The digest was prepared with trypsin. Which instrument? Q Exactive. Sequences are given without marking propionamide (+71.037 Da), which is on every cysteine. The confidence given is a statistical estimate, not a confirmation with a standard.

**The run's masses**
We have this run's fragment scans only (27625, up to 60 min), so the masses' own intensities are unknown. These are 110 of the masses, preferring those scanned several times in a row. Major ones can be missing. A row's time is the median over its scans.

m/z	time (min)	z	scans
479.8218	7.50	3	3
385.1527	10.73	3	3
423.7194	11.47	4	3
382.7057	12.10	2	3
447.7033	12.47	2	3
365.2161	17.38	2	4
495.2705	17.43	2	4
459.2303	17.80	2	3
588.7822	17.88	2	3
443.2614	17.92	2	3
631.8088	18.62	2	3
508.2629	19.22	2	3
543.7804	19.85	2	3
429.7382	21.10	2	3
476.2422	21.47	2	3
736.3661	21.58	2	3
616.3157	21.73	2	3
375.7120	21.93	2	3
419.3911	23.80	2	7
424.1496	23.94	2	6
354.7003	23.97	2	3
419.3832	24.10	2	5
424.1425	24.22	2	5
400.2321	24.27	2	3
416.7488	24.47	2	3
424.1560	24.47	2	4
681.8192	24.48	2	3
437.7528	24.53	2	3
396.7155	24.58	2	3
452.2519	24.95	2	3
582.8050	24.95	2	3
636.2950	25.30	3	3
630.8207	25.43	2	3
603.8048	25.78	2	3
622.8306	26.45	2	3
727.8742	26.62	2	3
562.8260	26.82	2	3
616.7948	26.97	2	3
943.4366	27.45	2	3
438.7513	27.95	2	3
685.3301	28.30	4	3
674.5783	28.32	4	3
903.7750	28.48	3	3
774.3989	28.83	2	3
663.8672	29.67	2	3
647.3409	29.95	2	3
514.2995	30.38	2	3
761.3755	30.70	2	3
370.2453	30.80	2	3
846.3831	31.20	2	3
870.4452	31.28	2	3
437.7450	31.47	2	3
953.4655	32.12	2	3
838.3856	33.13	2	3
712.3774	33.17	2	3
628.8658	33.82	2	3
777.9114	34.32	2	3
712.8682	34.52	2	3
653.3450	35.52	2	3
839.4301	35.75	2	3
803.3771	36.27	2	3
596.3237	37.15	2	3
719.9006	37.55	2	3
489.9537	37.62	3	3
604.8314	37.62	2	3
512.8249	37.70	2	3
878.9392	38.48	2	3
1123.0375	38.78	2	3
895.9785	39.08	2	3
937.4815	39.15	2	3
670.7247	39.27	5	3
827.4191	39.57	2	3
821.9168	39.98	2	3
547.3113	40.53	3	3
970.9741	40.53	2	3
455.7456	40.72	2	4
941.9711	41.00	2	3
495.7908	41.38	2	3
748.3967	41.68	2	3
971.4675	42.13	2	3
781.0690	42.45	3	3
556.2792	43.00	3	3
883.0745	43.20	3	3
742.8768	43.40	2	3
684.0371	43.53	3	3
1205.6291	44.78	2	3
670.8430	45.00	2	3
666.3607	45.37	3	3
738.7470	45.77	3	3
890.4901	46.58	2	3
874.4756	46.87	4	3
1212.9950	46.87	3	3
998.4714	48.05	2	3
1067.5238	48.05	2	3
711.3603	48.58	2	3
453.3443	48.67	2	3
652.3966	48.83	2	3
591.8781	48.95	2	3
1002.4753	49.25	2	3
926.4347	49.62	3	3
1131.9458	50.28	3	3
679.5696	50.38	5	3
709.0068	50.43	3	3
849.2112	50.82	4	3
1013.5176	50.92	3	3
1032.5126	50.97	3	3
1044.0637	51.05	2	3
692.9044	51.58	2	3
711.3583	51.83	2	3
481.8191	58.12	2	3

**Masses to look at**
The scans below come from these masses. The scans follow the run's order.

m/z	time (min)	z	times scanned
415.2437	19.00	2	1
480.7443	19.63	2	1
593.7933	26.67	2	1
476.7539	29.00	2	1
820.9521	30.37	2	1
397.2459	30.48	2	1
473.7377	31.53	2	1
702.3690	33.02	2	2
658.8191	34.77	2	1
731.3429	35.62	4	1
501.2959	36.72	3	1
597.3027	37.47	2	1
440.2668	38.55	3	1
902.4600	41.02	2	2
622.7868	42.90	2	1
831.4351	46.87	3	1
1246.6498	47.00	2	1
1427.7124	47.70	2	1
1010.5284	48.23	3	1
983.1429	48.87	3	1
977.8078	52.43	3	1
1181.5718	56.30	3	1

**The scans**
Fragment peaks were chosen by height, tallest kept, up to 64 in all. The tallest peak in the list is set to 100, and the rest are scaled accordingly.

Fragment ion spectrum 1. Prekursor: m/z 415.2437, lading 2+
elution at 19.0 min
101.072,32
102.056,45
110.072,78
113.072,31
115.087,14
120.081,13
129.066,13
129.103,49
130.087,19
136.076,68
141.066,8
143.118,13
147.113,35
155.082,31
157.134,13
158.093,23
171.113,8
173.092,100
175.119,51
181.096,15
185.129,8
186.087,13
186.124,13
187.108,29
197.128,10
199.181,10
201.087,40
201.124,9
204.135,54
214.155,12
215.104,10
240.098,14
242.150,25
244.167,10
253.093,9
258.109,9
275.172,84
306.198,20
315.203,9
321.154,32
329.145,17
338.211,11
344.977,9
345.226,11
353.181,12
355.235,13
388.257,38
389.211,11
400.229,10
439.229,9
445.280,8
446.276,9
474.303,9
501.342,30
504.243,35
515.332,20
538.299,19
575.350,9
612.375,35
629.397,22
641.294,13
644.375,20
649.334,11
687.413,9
Peak labels: 147.113 y1 +K | 204.135 y2 +G | 275.172 y3 +A | 388.257 y4 +I | 501.342 y5 +L | 629.397 y6 +Q | 315.203 y6^2+ | 201.087 b2 +AE | 329.145 b3 +Q | 129.103 y1-H2O | 130.087 y1-NH3 | 186.124 y2-H2O | 187.108 y2-NH3 | 612.375 y6-NH3 | 173.092 a2 | 242.150 internal IAG | 355.235 internal QLI | 101.072 immonium Q | 102.056 immonium E
Match: AEQLIAGK (99%)

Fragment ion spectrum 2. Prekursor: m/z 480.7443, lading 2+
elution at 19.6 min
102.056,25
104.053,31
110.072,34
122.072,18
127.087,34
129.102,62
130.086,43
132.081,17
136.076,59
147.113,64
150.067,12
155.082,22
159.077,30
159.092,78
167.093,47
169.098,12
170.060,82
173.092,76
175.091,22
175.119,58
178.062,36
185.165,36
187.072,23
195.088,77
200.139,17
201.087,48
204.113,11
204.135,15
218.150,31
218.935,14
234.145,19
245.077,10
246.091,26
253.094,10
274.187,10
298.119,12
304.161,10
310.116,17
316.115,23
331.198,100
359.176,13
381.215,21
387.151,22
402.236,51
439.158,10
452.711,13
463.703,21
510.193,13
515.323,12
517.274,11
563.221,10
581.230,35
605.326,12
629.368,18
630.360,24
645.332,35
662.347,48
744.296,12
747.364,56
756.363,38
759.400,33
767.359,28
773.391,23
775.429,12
Peak labels: 147.113 y1 +K | 234.145 y2 +S | 331.198 y3 +P | 402.236 y4 +A | 515.323 y5 +I | 629.368 y6 +N | 201.087 b2 +AE | 129.102 y1-H2O | 130.086 y1-NH3 | 173.092 a2 | 359.176 internal MNI | 102.056 immonium E | 104.053 immonium M
Match: AEMNIAPSK (99%)

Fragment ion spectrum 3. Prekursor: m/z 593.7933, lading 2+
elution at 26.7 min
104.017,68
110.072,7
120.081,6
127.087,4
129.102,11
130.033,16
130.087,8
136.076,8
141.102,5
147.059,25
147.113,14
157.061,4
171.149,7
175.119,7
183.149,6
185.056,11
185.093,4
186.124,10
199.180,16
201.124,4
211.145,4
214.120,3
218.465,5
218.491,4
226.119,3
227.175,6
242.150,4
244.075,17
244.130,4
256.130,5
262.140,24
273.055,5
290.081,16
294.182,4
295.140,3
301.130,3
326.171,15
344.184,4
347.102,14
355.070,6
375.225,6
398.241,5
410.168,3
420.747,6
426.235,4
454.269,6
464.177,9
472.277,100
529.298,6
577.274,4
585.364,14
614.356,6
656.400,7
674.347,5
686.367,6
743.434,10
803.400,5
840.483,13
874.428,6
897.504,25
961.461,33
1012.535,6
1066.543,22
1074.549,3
Peak labels: 147.113 y1 +K | 262.140 y2 +D | 375.225 y3 +L | 472.277 y4 +P | 585.364 y5 +L | 656.400 y6 +A | 743.434 y7 +S | 840.483 y8 +P | 420.747 y8^2+ | 897.504 y9 +G | 1012.535 y10 +D | 290.081 b2 +CD | 347.102 b3 +G | 129.102 y1-H2O | 130.087 y1-NH3 | 244.130 y2-H2O | 454.269 y4-H2O | 147.059 a1 | 183.149 internal LP-CO | 185.093 internal PS | 211.145 internal LP | 256.130 internal PSA | 326.171 internal PLD
Match: CDGPSALPLDK (99%)
Another precursor seems to contribute: ILSAEEELQR/2 at m/z 594.32, with 175.119 y1 | 227.175 b2 | 674.347 y5 | 874.428 y7 | 961.461 y8 | 1074.549 y9

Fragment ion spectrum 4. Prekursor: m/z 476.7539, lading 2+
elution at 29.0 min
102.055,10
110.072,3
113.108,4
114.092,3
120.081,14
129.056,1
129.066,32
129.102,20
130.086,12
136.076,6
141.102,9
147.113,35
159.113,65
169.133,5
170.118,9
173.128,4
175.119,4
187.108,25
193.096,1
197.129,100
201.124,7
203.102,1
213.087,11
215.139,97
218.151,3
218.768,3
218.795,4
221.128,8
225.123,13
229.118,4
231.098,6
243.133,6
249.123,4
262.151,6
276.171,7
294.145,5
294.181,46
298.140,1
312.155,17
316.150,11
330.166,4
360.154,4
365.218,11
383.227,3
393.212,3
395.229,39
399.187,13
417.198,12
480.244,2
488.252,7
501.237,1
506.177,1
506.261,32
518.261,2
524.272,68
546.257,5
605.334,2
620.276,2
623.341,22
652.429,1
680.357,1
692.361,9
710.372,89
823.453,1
Peak labels: 147.113 y1 +K | 294.181 y2 +F | 395.229 y3 +T | 524.272 y4 +E | 623.341 y5 +V | 710.372 y6 +S | 823.453 y7 +I | 243.133 b2 +EI | 330.166 b3 +S | 129.102 y1-H2O | 130.086 y1-NH3 | 276.171 y2-H2O | 506.261 y4-H2O | 605.334 y5-H2O | 692.361 y6-H2O | 225.123 b2-H2O | 312.155 b3-H2O | 102.055 a1 | 215.139 a2 | 159.113 internal SV-CO | 173.128 internal IS-CO | 187.108 internal SV | 201.124 internal IS | 203.102 internal ET-CO | 213.087 internal ET-H2O | 221.128 internal TF-CO | 229.118 internal VE | 231.098 internal ET | 249.123 internal TF | 298.140 internal SVE-H2O | 316.150 internal SVE | 417.198 internal SVET | 120.081 immonium F
Match: EISVETFK (99%)

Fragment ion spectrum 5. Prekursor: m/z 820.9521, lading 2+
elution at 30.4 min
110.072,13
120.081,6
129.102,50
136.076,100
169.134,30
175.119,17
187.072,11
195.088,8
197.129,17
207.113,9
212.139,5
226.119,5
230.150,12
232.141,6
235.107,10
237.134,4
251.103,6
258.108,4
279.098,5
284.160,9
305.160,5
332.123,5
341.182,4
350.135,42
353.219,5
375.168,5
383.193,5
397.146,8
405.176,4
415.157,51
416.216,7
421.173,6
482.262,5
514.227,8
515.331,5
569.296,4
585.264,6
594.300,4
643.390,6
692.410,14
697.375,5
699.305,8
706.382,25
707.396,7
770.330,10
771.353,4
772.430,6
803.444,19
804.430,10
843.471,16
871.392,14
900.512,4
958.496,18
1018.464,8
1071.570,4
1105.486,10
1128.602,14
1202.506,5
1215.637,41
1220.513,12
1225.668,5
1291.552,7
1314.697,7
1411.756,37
Peak labels: 175.119 y1 +R | 232.141 y2 +G | 515.331 y5 +GLL | 643.390 y6 +Q | 772.430 y7 +E | 843.471 y8 +A | 958.496 y9 +D | 1128.602 y11 +GL | 1215.637 y12 +S | 1314.697 y13 +V | 1411.756 y14 +P | 706.382 y14^2+ | 230.150 b2 +TK | 697.375 y14-H2O^2+ | 212.139 b2-H2O | 284.160 internal PVS | 341.182 internal PVSG | 569.296 internal PVSGLD
Match: TKPVSGLDAEQGLLGR (99%)

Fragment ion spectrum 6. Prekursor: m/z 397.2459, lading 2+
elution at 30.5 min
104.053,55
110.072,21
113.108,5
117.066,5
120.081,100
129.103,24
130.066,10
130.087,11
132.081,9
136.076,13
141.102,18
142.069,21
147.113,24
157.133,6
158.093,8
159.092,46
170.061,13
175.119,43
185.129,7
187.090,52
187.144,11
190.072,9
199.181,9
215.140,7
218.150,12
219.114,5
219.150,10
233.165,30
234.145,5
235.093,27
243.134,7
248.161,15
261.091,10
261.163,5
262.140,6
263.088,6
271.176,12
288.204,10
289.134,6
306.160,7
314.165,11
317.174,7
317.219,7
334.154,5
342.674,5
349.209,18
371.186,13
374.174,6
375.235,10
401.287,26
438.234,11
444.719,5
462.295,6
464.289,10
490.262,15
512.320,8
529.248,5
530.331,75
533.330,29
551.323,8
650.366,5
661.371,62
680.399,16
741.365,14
Peak labels: 147.113 y1 +K | 248.161 y2 +T | 349.209 y3 +T | 462.295 y4 +L | 533.330 y5 +A | 680.399 y6 +F | 261.163 b2 +LF | 129.103 y1-H2O | 130.087 y1-NH3 | 233.165 a2 | 120.081 immonium F
Match: LFALTTK (99%)

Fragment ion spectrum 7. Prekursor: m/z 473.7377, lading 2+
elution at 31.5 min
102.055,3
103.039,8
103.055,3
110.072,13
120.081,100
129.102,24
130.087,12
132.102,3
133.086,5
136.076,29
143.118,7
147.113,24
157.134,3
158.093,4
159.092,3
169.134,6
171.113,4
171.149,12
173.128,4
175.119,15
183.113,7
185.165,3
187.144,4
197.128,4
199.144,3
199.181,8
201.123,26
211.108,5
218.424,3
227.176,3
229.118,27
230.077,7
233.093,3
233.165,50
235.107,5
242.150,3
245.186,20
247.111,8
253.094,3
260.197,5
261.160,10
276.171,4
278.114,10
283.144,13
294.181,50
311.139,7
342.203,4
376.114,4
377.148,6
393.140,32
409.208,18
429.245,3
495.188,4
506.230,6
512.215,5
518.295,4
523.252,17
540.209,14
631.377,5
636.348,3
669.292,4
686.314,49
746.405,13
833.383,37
Peak labels: 147.113 y1 +K | 294.181 y2 +F | 409.208 y3 +D | 523.252 y4 +N | 686.314 y5 +Y | 833.383 y6 +F | 261.160 b2 +IF | 129.102 y1-H2O | 130.087 y1-NH3 | 276.171 y2-H2O | 506.230 y4-NH3 | 669.292 y5-NH3 | 233.165 a2 | 230.077 internal ND | 278.114 internal YN | 283.144 internal FY-CO | 311.139 internal FY | 377.148 internal NDF | 393.140 internal YND | 540.209 internal FYND | 120.081 immonium F | 136.076 immonium Y
Match: IFYNDFK (99%)

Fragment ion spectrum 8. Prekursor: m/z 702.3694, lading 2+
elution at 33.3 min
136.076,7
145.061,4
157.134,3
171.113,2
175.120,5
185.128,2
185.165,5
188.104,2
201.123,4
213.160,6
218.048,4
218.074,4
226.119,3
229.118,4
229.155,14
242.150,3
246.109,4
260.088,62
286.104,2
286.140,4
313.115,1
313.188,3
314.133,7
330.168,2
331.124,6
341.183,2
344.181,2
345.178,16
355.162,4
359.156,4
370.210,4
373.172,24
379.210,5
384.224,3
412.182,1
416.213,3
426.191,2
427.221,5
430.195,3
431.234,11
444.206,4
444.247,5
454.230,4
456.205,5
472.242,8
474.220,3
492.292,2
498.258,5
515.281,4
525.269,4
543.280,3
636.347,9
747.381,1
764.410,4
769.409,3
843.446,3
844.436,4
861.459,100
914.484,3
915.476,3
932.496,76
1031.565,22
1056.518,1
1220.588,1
Peak labels: 175.120 y1 +R | 379.210 y3 +GF | 492.292 y4 +I | 636.347 y6 +GS | 764.410 y7 +Q | 861.459 y8 +P | 431.234 y8^2+ | 932.496 y9 +A | 1031.565 y10 +V | 145.061 b2 +SG | 260.088 b3 +D | 373.172 b4 +L | 472.242 b5 +V | 543.280 b6 +A | 747.381 y7-NH3 | 843.446 y8-H2O | 844.436 y8-NH3 | 914.484 y9-H2O | 915.476 y9-NH3 | 355.162 b4-H2O | 454.230 b5-H2O | 525.269 b6-H2O | 345.178 a4 | 444.247 a5 | 515.281 a6 | 171.113 internal VA | 185.165 internal LV-CO | 201.123 internal SI | 213.160 internal LV | 226.119 internal PQ | 229.118 internal DL | 286.140 internal GDL
Match: SGDLVAPQGSIGFR (99%)

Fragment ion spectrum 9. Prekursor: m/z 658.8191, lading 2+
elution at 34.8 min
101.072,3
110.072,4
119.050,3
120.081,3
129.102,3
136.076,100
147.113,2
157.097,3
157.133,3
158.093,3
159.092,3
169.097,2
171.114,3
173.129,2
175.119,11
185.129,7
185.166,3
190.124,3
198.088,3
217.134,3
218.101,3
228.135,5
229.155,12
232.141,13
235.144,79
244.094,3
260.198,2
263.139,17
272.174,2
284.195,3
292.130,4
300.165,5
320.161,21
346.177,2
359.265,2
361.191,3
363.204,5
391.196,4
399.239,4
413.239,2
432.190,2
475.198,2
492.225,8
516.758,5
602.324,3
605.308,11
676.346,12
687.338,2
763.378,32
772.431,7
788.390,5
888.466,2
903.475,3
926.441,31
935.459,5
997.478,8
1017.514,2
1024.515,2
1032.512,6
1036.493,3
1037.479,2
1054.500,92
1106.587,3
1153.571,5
Peak labels: 175.119 y1 +R | 232.141 y2 +G | 492.225 y4 +ME | 605.308 y5 +L | 676.346 y6 +A | 763.378 y7 +S | 926.441 y8 +Y | 997.478 y9 +A | 1054.500 y10 +G | 1153.571 y11 +V | 263.139 b2 +YV | 320.161 b3 +G | 391.196 b4 +A | 158.093 y1-NH3 | 475.198 y4-NH3 | 1036.493 y10-H2O | 1037.479 y10-NH3 | 235.144 a2 | 363.204 a4 | 129.102 internal VG-CO | 157.097 internal VG | 157.133 internal AL-CO | 185.129 internal AL | 228.135 internal VGA | 292.130 internal GAY | 136.076 immonium Y
Match: YVGAYSALMEGR (99%)

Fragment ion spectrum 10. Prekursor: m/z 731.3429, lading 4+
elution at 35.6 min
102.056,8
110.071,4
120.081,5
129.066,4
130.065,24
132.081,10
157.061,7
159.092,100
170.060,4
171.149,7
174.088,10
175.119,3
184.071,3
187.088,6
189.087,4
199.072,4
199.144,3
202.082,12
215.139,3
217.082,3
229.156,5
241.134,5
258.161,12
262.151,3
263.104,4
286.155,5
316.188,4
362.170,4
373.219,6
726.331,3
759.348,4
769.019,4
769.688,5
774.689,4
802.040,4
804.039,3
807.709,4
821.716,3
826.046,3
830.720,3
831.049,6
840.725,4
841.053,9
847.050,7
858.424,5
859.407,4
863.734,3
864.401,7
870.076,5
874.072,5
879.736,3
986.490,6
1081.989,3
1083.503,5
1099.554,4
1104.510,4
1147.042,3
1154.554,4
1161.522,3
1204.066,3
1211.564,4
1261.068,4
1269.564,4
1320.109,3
Peak labels: no assignments
Match: unassigned

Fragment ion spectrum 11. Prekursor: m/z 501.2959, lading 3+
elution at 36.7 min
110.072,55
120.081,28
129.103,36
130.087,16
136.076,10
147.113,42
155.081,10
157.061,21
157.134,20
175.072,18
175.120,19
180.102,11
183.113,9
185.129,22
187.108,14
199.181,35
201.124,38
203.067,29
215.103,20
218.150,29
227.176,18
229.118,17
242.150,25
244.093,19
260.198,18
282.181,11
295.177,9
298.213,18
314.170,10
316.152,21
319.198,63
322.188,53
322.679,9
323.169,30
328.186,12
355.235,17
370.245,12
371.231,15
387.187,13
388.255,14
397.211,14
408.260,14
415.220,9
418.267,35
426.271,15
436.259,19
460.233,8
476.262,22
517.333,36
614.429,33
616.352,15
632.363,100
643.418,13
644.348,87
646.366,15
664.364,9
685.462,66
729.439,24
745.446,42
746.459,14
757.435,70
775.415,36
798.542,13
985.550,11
Peak labels: 147.113 y1 +K | 218.150 y2 +A | 319.198 y3 +T | 418.267 y4 +V | 517.333 y5 +V | 632.363 y6 +D | 745.446 y7 +L | 185.129 b2 +LA | 322.188 b3 +H | 476.262 b5 +PG | 644.348 b7 +PA | 322.679 b7^2+ | 757.435 b8 +L | 985.550 b10 +LD | 129.103 y1-H2O | 130.087 y1-NH3 | 201.124 y2-NH3 | 157.134 a2 | 729.439 a8 | 155.081 internal PG | 187.108 internal DV-CO | 199.181 internal LL-CO | 215.103 internal DV | 227.176 internal LL | 229.118 internal LD | 282.181 internal PAL | 298.213 internal ALL | 314.170 internal DVV | 323.169 internal PGPA | 328.186 internal LDV | 371.231 internal VVTA | 415.220 internal DVVT | 436.259 internal PGPAL | 110.072 immonium H
Match: LAHPGPALLDVVTAK (99%)

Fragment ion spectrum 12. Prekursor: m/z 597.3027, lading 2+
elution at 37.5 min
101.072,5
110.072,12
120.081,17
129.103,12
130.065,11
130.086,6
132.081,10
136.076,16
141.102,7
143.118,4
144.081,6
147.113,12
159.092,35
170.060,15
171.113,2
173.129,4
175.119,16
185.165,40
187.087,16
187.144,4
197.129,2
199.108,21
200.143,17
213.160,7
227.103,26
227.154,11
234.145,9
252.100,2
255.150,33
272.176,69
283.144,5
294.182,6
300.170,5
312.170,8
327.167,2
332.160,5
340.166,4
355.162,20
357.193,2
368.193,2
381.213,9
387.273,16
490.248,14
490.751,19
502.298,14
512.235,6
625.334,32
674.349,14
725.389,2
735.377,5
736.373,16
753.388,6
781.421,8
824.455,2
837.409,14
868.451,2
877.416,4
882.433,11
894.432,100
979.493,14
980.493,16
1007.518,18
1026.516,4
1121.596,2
Peak labels: 175.119 y1 +R | 387.273 y3 +LV | 502.298 y4 +D | 674.349 y6 +GD | 837.409 y7 +Y | 894.432 y8 +G | 1007.518 y9 +I | 300.170 b2 +WI | 357.193 b3 +G | 272.176 a2 | 136.076 immonium Y | 159.092 immonium W
Match: WIGYGDDLVR (99%)
Another precursor seems to contribute: LVPEQPFSFK/2 at m/z 596.32, with 147.113 y1 | 213.160 b2 | 294.182 y2 | 381.213 y3 | 625.334 y5 | 882.433 y7 | 979.493 y8

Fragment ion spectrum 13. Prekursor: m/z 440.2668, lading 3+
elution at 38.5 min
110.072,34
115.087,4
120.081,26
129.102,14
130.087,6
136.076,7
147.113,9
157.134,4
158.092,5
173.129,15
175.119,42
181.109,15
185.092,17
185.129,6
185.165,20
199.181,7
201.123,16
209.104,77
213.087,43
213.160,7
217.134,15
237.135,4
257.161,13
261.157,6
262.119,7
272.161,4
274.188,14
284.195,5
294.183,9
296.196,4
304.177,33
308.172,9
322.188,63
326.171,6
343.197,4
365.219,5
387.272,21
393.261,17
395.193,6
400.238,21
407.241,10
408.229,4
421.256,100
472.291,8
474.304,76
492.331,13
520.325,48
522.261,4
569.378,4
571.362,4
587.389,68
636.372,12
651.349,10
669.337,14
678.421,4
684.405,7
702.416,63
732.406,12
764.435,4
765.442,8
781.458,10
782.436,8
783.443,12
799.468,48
Peak labels: 175.119 y1 +R | 274.188 y2 +V | 387.272 y3 +L | 474.304 y4 +S | 587.389 y5 +L | 702.416 y6 +D | 799.468 y7 +P | 400.238 y7^2+ | 209.104 b2 +HA | 322.188 b3 +I | 421.256 b4 +V | 520.325 b5 +V | 732.406 b7 +PD | 158.092 y1-NH3 | 257.161 y2-NH3 | 569.378 y5-H2O | 684.405 y6-H2O | 343.197 y6-NH3^2+ | 781.458 y7-H2O | 782.436 y7-NH3 | 304.177 b3-H2O | 181.109 a2 | 393.261 a4 | 492.331 a5 | 157.134 internal AI-CO | 173.129 internal LS-CO | 185.092 internal PD-CO | 185.129 internal AI | 185.165 internal IV-CO | 201.123 internal LS | 213.087 internal PD | 213.160 internal IV | 284.195 internal AIV | 296.196 internal VVP | 326.171 internal PDL | 110.072 immonium H
Match: HAIVVPDLSLVR (99%)

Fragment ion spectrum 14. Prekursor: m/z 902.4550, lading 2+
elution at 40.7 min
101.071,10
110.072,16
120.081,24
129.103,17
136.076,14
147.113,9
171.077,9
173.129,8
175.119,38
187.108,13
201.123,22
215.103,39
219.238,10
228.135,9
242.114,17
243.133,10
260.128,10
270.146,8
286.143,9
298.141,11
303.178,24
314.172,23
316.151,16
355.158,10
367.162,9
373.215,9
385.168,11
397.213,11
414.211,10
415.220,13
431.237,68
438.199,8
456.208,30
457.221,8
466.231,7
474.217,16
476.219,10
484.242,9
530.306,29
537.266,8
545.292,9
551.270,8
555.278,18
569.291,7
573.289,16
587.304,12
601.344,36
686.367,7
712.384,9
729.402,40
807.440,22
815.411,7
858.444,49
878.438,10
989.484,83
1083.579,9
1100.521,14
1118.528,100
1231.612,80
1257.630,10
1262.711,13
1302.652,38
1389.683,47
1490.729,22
Peak labels: 175.119 y1 +R | 303.178 y2 +Q | 431.237 y3 +Q | 530.306 y4 +V | 601.344 y5 +A | 729.402 y6 +Q | 858.444 y7 +E | 989.484 y8 +M | 1118.528 y9 +E | 1231.612 y10 +L | 1302.652 y11 +A | 1389.683 y12 +S | 1490.729 y13 +T | 215.103 b2 +VD | 314.172 b3 +V | 415.220 b4 +T | 573.289 b6 +SA | 686.367 b7 +L | 815.411 b8 +E | 414.211 y3-NH3 | 1100.521 y9-H2O | 397.213 b4-H2O | 484.242 b5-H2O | 555.278 b6-H2O | 187.108 a2 | 545.292 a6 | 173.129 internal VT-CO | 201.123 internal VT | 228.135 internal VQ | 243.133 internal LE | 298.141 internal DVT-H2O | 316.151 internal DVT | 101.071 immonium Q
Match: VDVTSALEMEQAVQQR (99%)

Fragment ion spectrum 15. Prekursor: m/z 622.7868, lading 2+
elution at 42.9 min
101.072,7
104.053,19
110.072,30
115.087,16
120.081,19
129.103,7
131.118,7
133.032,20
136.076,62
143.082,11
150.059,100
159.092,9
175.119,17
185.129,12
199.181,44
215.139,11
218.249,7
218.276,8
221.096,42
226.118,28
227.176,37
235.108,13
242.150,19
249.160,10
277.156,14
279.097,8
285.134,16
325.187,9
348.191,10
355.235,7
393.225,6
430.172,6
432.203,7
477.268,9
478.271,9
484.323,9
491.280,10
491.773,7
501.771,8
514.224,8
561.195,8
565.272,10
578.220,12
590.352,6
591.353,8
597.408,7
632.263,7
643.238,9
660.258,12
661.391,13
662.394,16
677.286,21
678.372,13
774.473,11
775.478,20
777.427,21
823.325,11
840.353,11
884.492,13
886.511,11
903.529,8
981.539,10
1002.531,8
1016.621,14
Peak labels: 150.059 y1 +M | 221.096 y2 +A | 279.097 b2 +YD | 578.220 b5 +ANN | 677.286 b6 +V | 840.353 b7 +Y | 561.195 b5-NH3 | 660.258 b6-NH3 | 823.325 b7-NH3 | 348.191 internal YLA | 104.053 immonium M | 136.076 immonium Y
Match: YDANNVYLAAM (99%)

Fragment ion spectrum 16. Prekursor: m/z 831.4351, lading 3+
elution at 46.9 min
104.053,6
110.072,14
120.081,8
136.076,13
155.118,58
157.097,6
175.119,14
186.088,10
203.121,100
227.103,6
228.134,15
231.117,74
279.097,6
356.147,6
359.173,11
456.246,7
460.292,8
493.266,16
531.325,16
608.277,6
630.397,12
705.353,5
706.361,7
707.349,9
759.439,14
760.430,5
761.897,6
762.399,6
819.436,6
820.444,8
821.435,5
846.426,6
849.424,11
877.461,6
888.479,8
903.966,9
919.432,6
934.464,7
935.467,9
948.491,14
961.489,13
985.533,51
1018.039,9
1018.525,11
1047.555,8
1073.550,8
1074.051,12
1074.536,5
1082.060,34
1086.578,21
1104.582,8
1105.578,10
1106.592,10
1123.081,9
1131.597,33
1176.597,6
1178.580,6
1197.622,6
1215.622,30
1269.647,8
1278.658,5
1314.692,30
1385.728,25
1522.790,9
Peak labels: 175.119 y1 +R | 460.292 y4 +ATL | 531.325 y5 +A | 630.397 y6 +V | 759.439 y7 +E | 888.479 y8 +E | 985.533 y9 +P | 493.266 y9^2+ | 1086.578 y10 +T | 1215.622 y11 +E | 1314.692 y12 +V | 1385.728 y13 +A | 1522.790 y14 +H | 761.897 y14^2+ | 903.966 y17^2+ +VAN | 961.489 y18^2+ +D | 1018.039 y19^2+ +I | 1082.060 y21^2+ +GA | 1131.597 y22^2+ +V | 231.117 b2 +VM | 1197.622 y11-H2O | 1073.550 y21-NH3^2+ | 1123.081 y22-NH3^2+ | 203.121 a2 | 157.097 internal VG | 186.088 internal AN | 227.103 internal PE | 228.134 internal VGA | 356.147 internal PEE | 359.173 internal MVGA | 104.053 immonium M | 110.072 immonium H | 762.399 y14^2+ M+1 | 1074.051 y21-NH3^2+ M+1
Match: VMVGAIDVANHAVETPEEVAATLR (99%)

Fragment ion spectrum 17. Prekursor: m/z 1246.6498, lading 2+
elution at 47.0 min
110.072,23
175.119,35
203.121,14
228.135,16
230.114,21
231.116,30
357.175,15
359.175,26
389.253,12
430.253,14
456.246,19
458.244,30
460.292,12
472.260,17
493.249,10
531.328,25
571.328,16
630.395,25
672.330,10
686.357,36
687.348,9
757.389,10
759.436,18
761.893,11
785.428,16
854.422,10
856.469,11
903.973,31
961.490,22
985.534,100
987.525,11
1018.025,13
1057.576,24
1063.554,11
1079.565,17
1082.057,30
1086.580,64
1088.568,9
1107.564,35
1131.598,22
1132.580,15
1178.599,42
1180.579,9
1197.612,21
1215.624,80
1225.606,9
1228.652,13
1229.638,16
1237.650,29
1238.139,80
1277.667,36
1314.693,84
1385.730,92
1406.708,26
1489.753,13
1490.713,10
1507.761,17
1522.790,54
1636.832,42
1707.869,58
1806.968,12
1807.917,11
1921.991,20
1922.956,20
The same neutral mass as scan 16, in a different charge state and at about the same time. Shared peaks include scan 16's y13, y14, y14^2+, y17^2+, y18^2+, y19^2+, y21^2+ and y22^2+.
Peak labels: 175.119 y1 +R | 389.253 y3 +TL | 460.292 y4 +A | 531.328 y5 +A | 630.395 y6 +V | 759.436 y7 +E | 985.534 y9 +PE | 1086.580 y10 +T | 1215.624 y11 +E | 1314.693 y12 +V | 1385.730 y13 +A | 1522.790 y14 +H | 761.893 y14^2+ | 1636.832 y15 +N | 1707.869 y16 +A | 903.973 y17^2+ +V | 961.490 y18^2+ +D | 1018.025 y19^2+ +I | 1082.057 y21^2+ +GA | 1131.598 y22^2+ +V | 231.116 b2 +VM | 458.244 b5 +VGA | 571.328 b6 +I | 686.357 b7 +D | 785.428 b8 +V | 856.469 b9 +A | 1107.564 b11 +NH | 1178.599 b12 +A | 1277.667 b13 +V | 1406.708 b14 +E | 1507.761 b15 +T | 1197.612 y11-H2O | 1489.753 b15-H2O | 203.121 a2 | 1079.565 a11 | 1237.650 precursor-H2O^2+ | 1238.139 precursor-NH3^2+ | 228.135 internal VGA | 357.175 internal GAID | 359.175 internal MVGA | 110.072 immonium H
Match: VMVGAIDVANHAVETPEEVAATLR (99%)

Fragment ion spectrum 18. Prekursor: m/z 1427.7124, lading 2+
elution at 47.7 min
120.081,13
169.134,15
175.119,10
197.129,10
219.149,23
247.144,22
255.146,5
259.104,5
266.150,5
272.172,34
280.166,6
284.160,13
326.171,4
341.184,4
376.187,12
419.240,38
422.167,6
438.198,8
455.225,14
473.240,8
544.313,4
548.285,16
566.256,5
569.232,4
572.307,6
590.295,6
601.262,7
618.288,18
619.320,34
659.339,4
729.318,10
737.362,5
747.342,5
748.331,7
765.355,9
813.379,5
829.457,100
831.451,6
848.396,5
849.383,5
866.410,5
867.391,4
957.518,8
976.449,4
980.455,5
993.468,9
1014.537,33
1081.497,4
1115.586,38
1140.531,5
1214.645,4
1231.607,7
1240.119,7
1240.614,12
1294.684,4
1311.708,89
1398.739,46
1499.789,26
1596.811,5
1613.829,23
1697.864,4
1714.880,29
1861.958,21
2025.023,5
Peak labels: 175.119 y1 +R | 272.172 y2 +P | 419.240 y3 +F | 548.285 y4 +E | 619.320 y5 +A | 829.457 y7 +PI | 957.518 y8 +Q | 1014.537 y9 +G | 1115.586 y10 +T | 1214.645 y11 +V | 1311.708 y12 +P | 1398.739 y13 +S | 1499.789 y14 +T | 1613.829 y15 +N | 1714.880 y16 +T | 1861.958 y17 +F | 2025.023 y18 +Y | 1240.119 y23^2+ | 247.144 b2 +FV | 376.187 b3 +E | 473.240 b4 +P | 572.307 b5 +V | 659.339 b6 +S | 993.468 b9 +GNY | 1140.531 b10 +F | 255.146 y2-NH3 | 1294.684 y12-NH3 | 1596.811 y15-NH3 | 1697.864 y16-NH3 | 1231.607 y23-NH3^2+ | 455.225 b4-H2O | 813.379 b8-NH3 | 976.449 b9-NH3 | 219.149 a2 | 544.313 a5 | 169.134 internal PV-CO | 197.129 internal PV | 259.104 internal SGN | 266.150 internal PVS-H2O | 284.160 internal PVS | 326.171 internal VEP | 341.184 internal PVSG | 422.167 internal SGNY | 618.288 internal PVSGNY | 120.081 immonium F | 1240.614 y23^2+ M+1
Match: FVEPVSGNYFTNTSPVTGQPIAEFPR (99%)

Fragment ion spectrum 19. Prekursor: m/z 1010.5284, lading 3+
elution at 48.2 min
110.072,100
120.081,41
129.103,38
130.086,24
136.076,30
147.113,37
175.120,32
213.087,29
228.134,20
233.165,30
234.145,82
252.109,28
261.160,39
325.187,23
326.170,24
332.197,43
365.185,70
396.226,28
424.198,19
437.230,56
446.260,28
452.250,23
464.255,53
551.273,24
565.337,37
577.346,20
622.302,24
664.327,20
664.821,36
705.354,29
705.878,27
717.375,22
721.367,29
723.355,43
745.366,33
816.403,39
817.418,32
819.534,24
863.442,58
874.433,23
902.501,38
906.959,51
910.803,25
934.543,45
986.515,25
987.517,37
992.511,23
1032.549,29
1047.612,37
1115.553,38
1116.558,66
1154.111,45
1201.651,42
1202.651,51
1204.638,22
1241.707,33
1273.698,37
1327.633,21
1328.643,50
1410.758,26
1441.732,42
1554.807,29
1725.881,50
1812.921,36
Peak labels: 175.120 y1 +R | 934.543 y8 | 1047.612 y9 +L | 1241.707 y11 +GH | 1725.881 y15 | 863.442 y15^2+ | 1812.921 y16 +S | 906.959 y16^2+ | 1154.111 y21^2+ | 1204.638 y22^2+ +T | 910.803 y25^3+ +HNA | 437.230 b3 +LWH | 551.273 b4 +N | 622.302 b5 +A | 723.355 b6 +T | 705.354 b6-H2O | 325.187 internal PIN | 396.226 internal PINA | 424.198 internal HNAT | 110.072 immonium H | 120.081 immonium F
Match: LWHNATPINAVSPEEEGHLDLFVLTAR (90%)
Another precursor seems to contribute: LFAFEHAGIEPDIIVMSK/2 at m/z 1009.03, with 147.113 y1 | 234.145 y2 | 261.160 b2 | 332.197 b3 | 365.185 y3 | 464.255 y4 | 745.366 b6 | 816.403 b7 | 902.501 y8 | 986.515 b9 | 1115.553 b10 | 1201.651 y11 | 1327.633 b12

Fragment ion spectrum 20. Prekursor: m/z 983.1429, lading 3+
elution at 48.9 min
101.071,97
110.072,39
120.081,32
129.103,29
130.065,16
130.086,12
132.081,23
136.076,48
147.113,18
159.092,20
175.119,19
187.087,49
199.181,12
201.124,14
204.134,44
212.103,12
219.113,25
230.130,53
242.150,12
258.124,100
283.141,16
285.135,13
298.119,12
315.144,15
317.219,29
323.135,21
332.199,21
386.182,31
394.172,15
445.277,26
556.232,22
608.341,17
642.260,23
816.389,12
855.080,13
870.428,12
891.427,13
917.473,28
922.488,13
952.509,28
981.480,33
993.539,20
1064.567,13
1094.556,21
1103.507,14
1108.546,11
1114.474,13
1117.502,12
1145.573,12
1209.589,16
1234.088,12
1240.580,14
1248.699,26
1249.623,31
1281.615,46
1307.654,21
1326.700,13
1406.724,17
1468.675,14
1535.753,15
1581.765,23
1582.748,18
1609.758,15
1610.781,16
Peak labels: 147.113 y1 +K | 204.134 y2 +G | 317.219 y3 +I | 445.277 y5 +GA | 608.341 y6 +Y | 981.480 y9 +PM(+15.99)E | 1094.556 y10 +L | 1209.589 y11 +D | 1281.615 y25^2+ | 258.124 b2 +AW | 386.182 b3 +Q | 129.103 y1-H2O | 130.086 y1-NH3 | 917.473 y9-CH4SO | 1249.623 y25-CH4SO^2+ | 230.130 a2 | 212.103 internal PGG | 242.150 internal GAI | 283.141 internal QPG | 101.071 immonium Q | 110.072 immonium H | 120.081 immonium F | 136.076 immonium Y | 159.092 immonium W
Match: AWQPGGAGTDFLTADHLDLPM(+15.99)EYGAIGK (90%)

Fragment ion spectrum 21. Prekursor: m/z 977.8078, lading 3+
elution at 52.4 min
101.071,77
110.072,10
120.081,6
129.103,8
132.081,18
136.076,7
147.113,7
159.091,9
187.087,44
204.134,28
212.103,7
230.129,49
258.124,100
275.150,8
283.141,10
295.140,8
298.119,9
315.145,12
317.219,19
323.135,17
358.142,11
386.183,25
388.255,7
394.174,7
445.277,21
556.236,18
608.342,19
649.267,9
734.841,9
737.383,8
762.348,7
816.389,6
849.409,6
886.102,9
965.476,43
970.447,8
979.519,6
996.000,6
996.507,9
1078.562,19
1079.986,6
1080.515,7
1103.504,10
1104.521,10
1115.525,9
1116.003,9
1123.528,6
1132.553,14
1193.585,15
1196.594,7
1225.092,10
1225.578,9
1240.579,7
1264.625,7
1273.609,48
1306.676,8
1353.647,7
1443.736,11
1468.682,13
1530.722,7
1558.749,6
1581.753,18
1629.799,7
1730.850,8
Against scan 20, this peptide measures about 16.01 Da lighter. Recurring here: that scan's b2, b3, y1, y2, y3, y5 and y6. Moved by the same mass, divided by the ion's charge: scan 20's y9 to 965.476, y10 to 1078.562, y11 to 1193.585, y25^2+ to 1273.609.
Peak labels: 147.113 y1 +K | 204.134 y2 +G | 317.219 y3 +I | 388.255 y4 +A | 445.277 y5 +G | 608.342 y6 +Y | 737.383 y7 +E | 965.476 y9 +PM | 1078.562 y10 +L | 1193.585 y11 +D | 1306.676 y12 +L | 1443.736 y13 +H | 1558.749 y14 +D | 1629.799 y15 +A | 1730.850 y16 +T | 996.000 y18^2+ +FL | 1132.553 y21^2+ +GTD | 1225.092 y24^2+ +GGA | 1273.609 y25^2+ +P | 849.409 y25^3+ | 258.124 b2 +AW | 386.183 b3 +Q | 129.103 y1-H2O | 1264.625 y25-H2O^2+ | 230.129 a2 | 212.103 internal PGG | 283.141 internal QPG | 315.145 internal WQ | 358.142 internal PME | 649.267 internal PMEYGA | 101.071 immonium Q | 110.072 immonium H | 120.081 immonium F | 136.076 immonium Y | 159.091 immonium W | 996.507 y18^2+ M+1
Match: AWQPGGAGTDFLTADHLDLPMEYGAIGK (99%)

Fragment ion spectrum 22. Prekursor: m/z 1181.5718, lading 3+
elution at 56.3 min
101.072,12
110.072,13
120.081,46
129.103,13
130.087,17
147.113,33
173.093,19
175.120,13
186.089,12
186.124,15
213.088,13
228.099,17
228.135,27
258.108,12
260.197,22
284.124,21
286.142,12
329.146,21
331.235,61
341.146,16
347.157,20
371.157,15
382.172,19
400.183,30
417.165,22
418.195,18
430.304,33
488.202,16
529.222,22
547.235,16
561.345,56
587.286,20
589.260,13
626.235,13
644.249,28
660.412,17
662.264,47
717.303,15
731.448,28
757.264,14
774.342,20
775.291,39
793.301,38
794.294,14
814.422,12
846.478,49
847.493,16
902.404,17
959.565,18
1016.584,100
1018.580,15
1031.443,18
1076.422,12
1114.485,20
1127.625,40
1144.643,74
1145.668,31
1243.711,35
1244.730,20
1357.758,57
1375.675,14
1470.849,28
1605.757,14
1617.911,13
Peak labels: 147.113 y1 +K | 260.197 y2 +I | 331.235 y3 +A | 430.304 y4 +V | 561.345 y5 +M | 660.412 y6 +V | 731.448 y7 +A | 846.478 y8 +D | 959.565 y9 +I | 1016.584 y10 +G | 1144.643 y11 +Q | 1243.711 y12 +V | 1357.758 y13 +N | 1470.849 y14 +L | 1617.911 y15 +F | 347.157 b4 | 418.195 b5 +A | 547.235 b6 +E | 662.264 b7 +D | 793.301 b8 +M | 1076.422 b11 +PDA | 129.103 y1-H2O | 130.087 y1-NH3 | 1127.625 y11-NH3 | 228.099 b3-H2O | 329.146 b4-H2O | 400.183 b5-H2O | 529.222 b6-H2O | 644.249 b7-H2O | 775.291 b8-H2O | 173.093 internal AT | 186.089 internal GQ | 213.088 internal PD | 228.135 internal LN | 258.108 internal QE | 284.124 internal PDA | 286.142 internal GID | 371.157 internal PDAS | 417.165 internal TAED | 589.260 internal PDASFA | 101.072 immonium Q | 120.081 immonium F
Match: SSATAEDMPDASFAGQQETFLNVQGIDAVMVAIK with an M+1 precursor (95%)

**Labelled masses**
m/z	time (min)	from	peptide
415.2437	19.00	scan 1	AEQLIAGK
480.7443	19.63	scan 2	AEMNIAPSK
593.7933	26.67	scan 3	CDGPSALPLDK
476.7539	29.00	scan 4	EISVETFK
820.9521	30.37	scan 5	TKPVSGLDAEQGLLGR
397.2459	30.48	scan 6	LFALTTK
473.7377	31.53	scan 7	IFYNDFK
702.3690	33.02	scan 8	SGDLVAPQGSIGFR
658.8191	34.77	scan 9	YVGAYSALMEGR
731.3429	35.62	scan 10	no label
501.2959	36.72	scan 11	LAHPGPALLDVVTAK
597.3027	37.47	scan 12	WIGYGDDLVR
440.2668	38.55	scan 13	HAIVVPDLSLVR
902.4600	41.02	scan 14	VDVTSALEMEQAVQQR
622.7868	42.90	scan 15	YDANNVYLAAM
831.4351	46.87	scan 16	VMVGAIDVANHAVETPEEVAATLR
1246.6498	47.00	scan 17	VMVGAIDVANHAVETPEEVAATLR
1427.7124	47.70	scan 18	FVEPVSGNYFTNTSPVTGQPIAEFPR
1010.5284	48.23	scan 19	LWHNATPINAVSPEEEGHLDLFVLTAR
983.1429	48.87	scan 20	AWQPGGAGTDFLTADHLDLPM(+15.99)EYGAIGK
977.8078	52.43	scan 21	AWQPGGAGTDFLTADHLDLPMEYGAIGK
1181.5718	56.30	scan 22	SSATAEDMPDASFAGQQETFLNVQGIDAVMVAIK with an M+1 precursor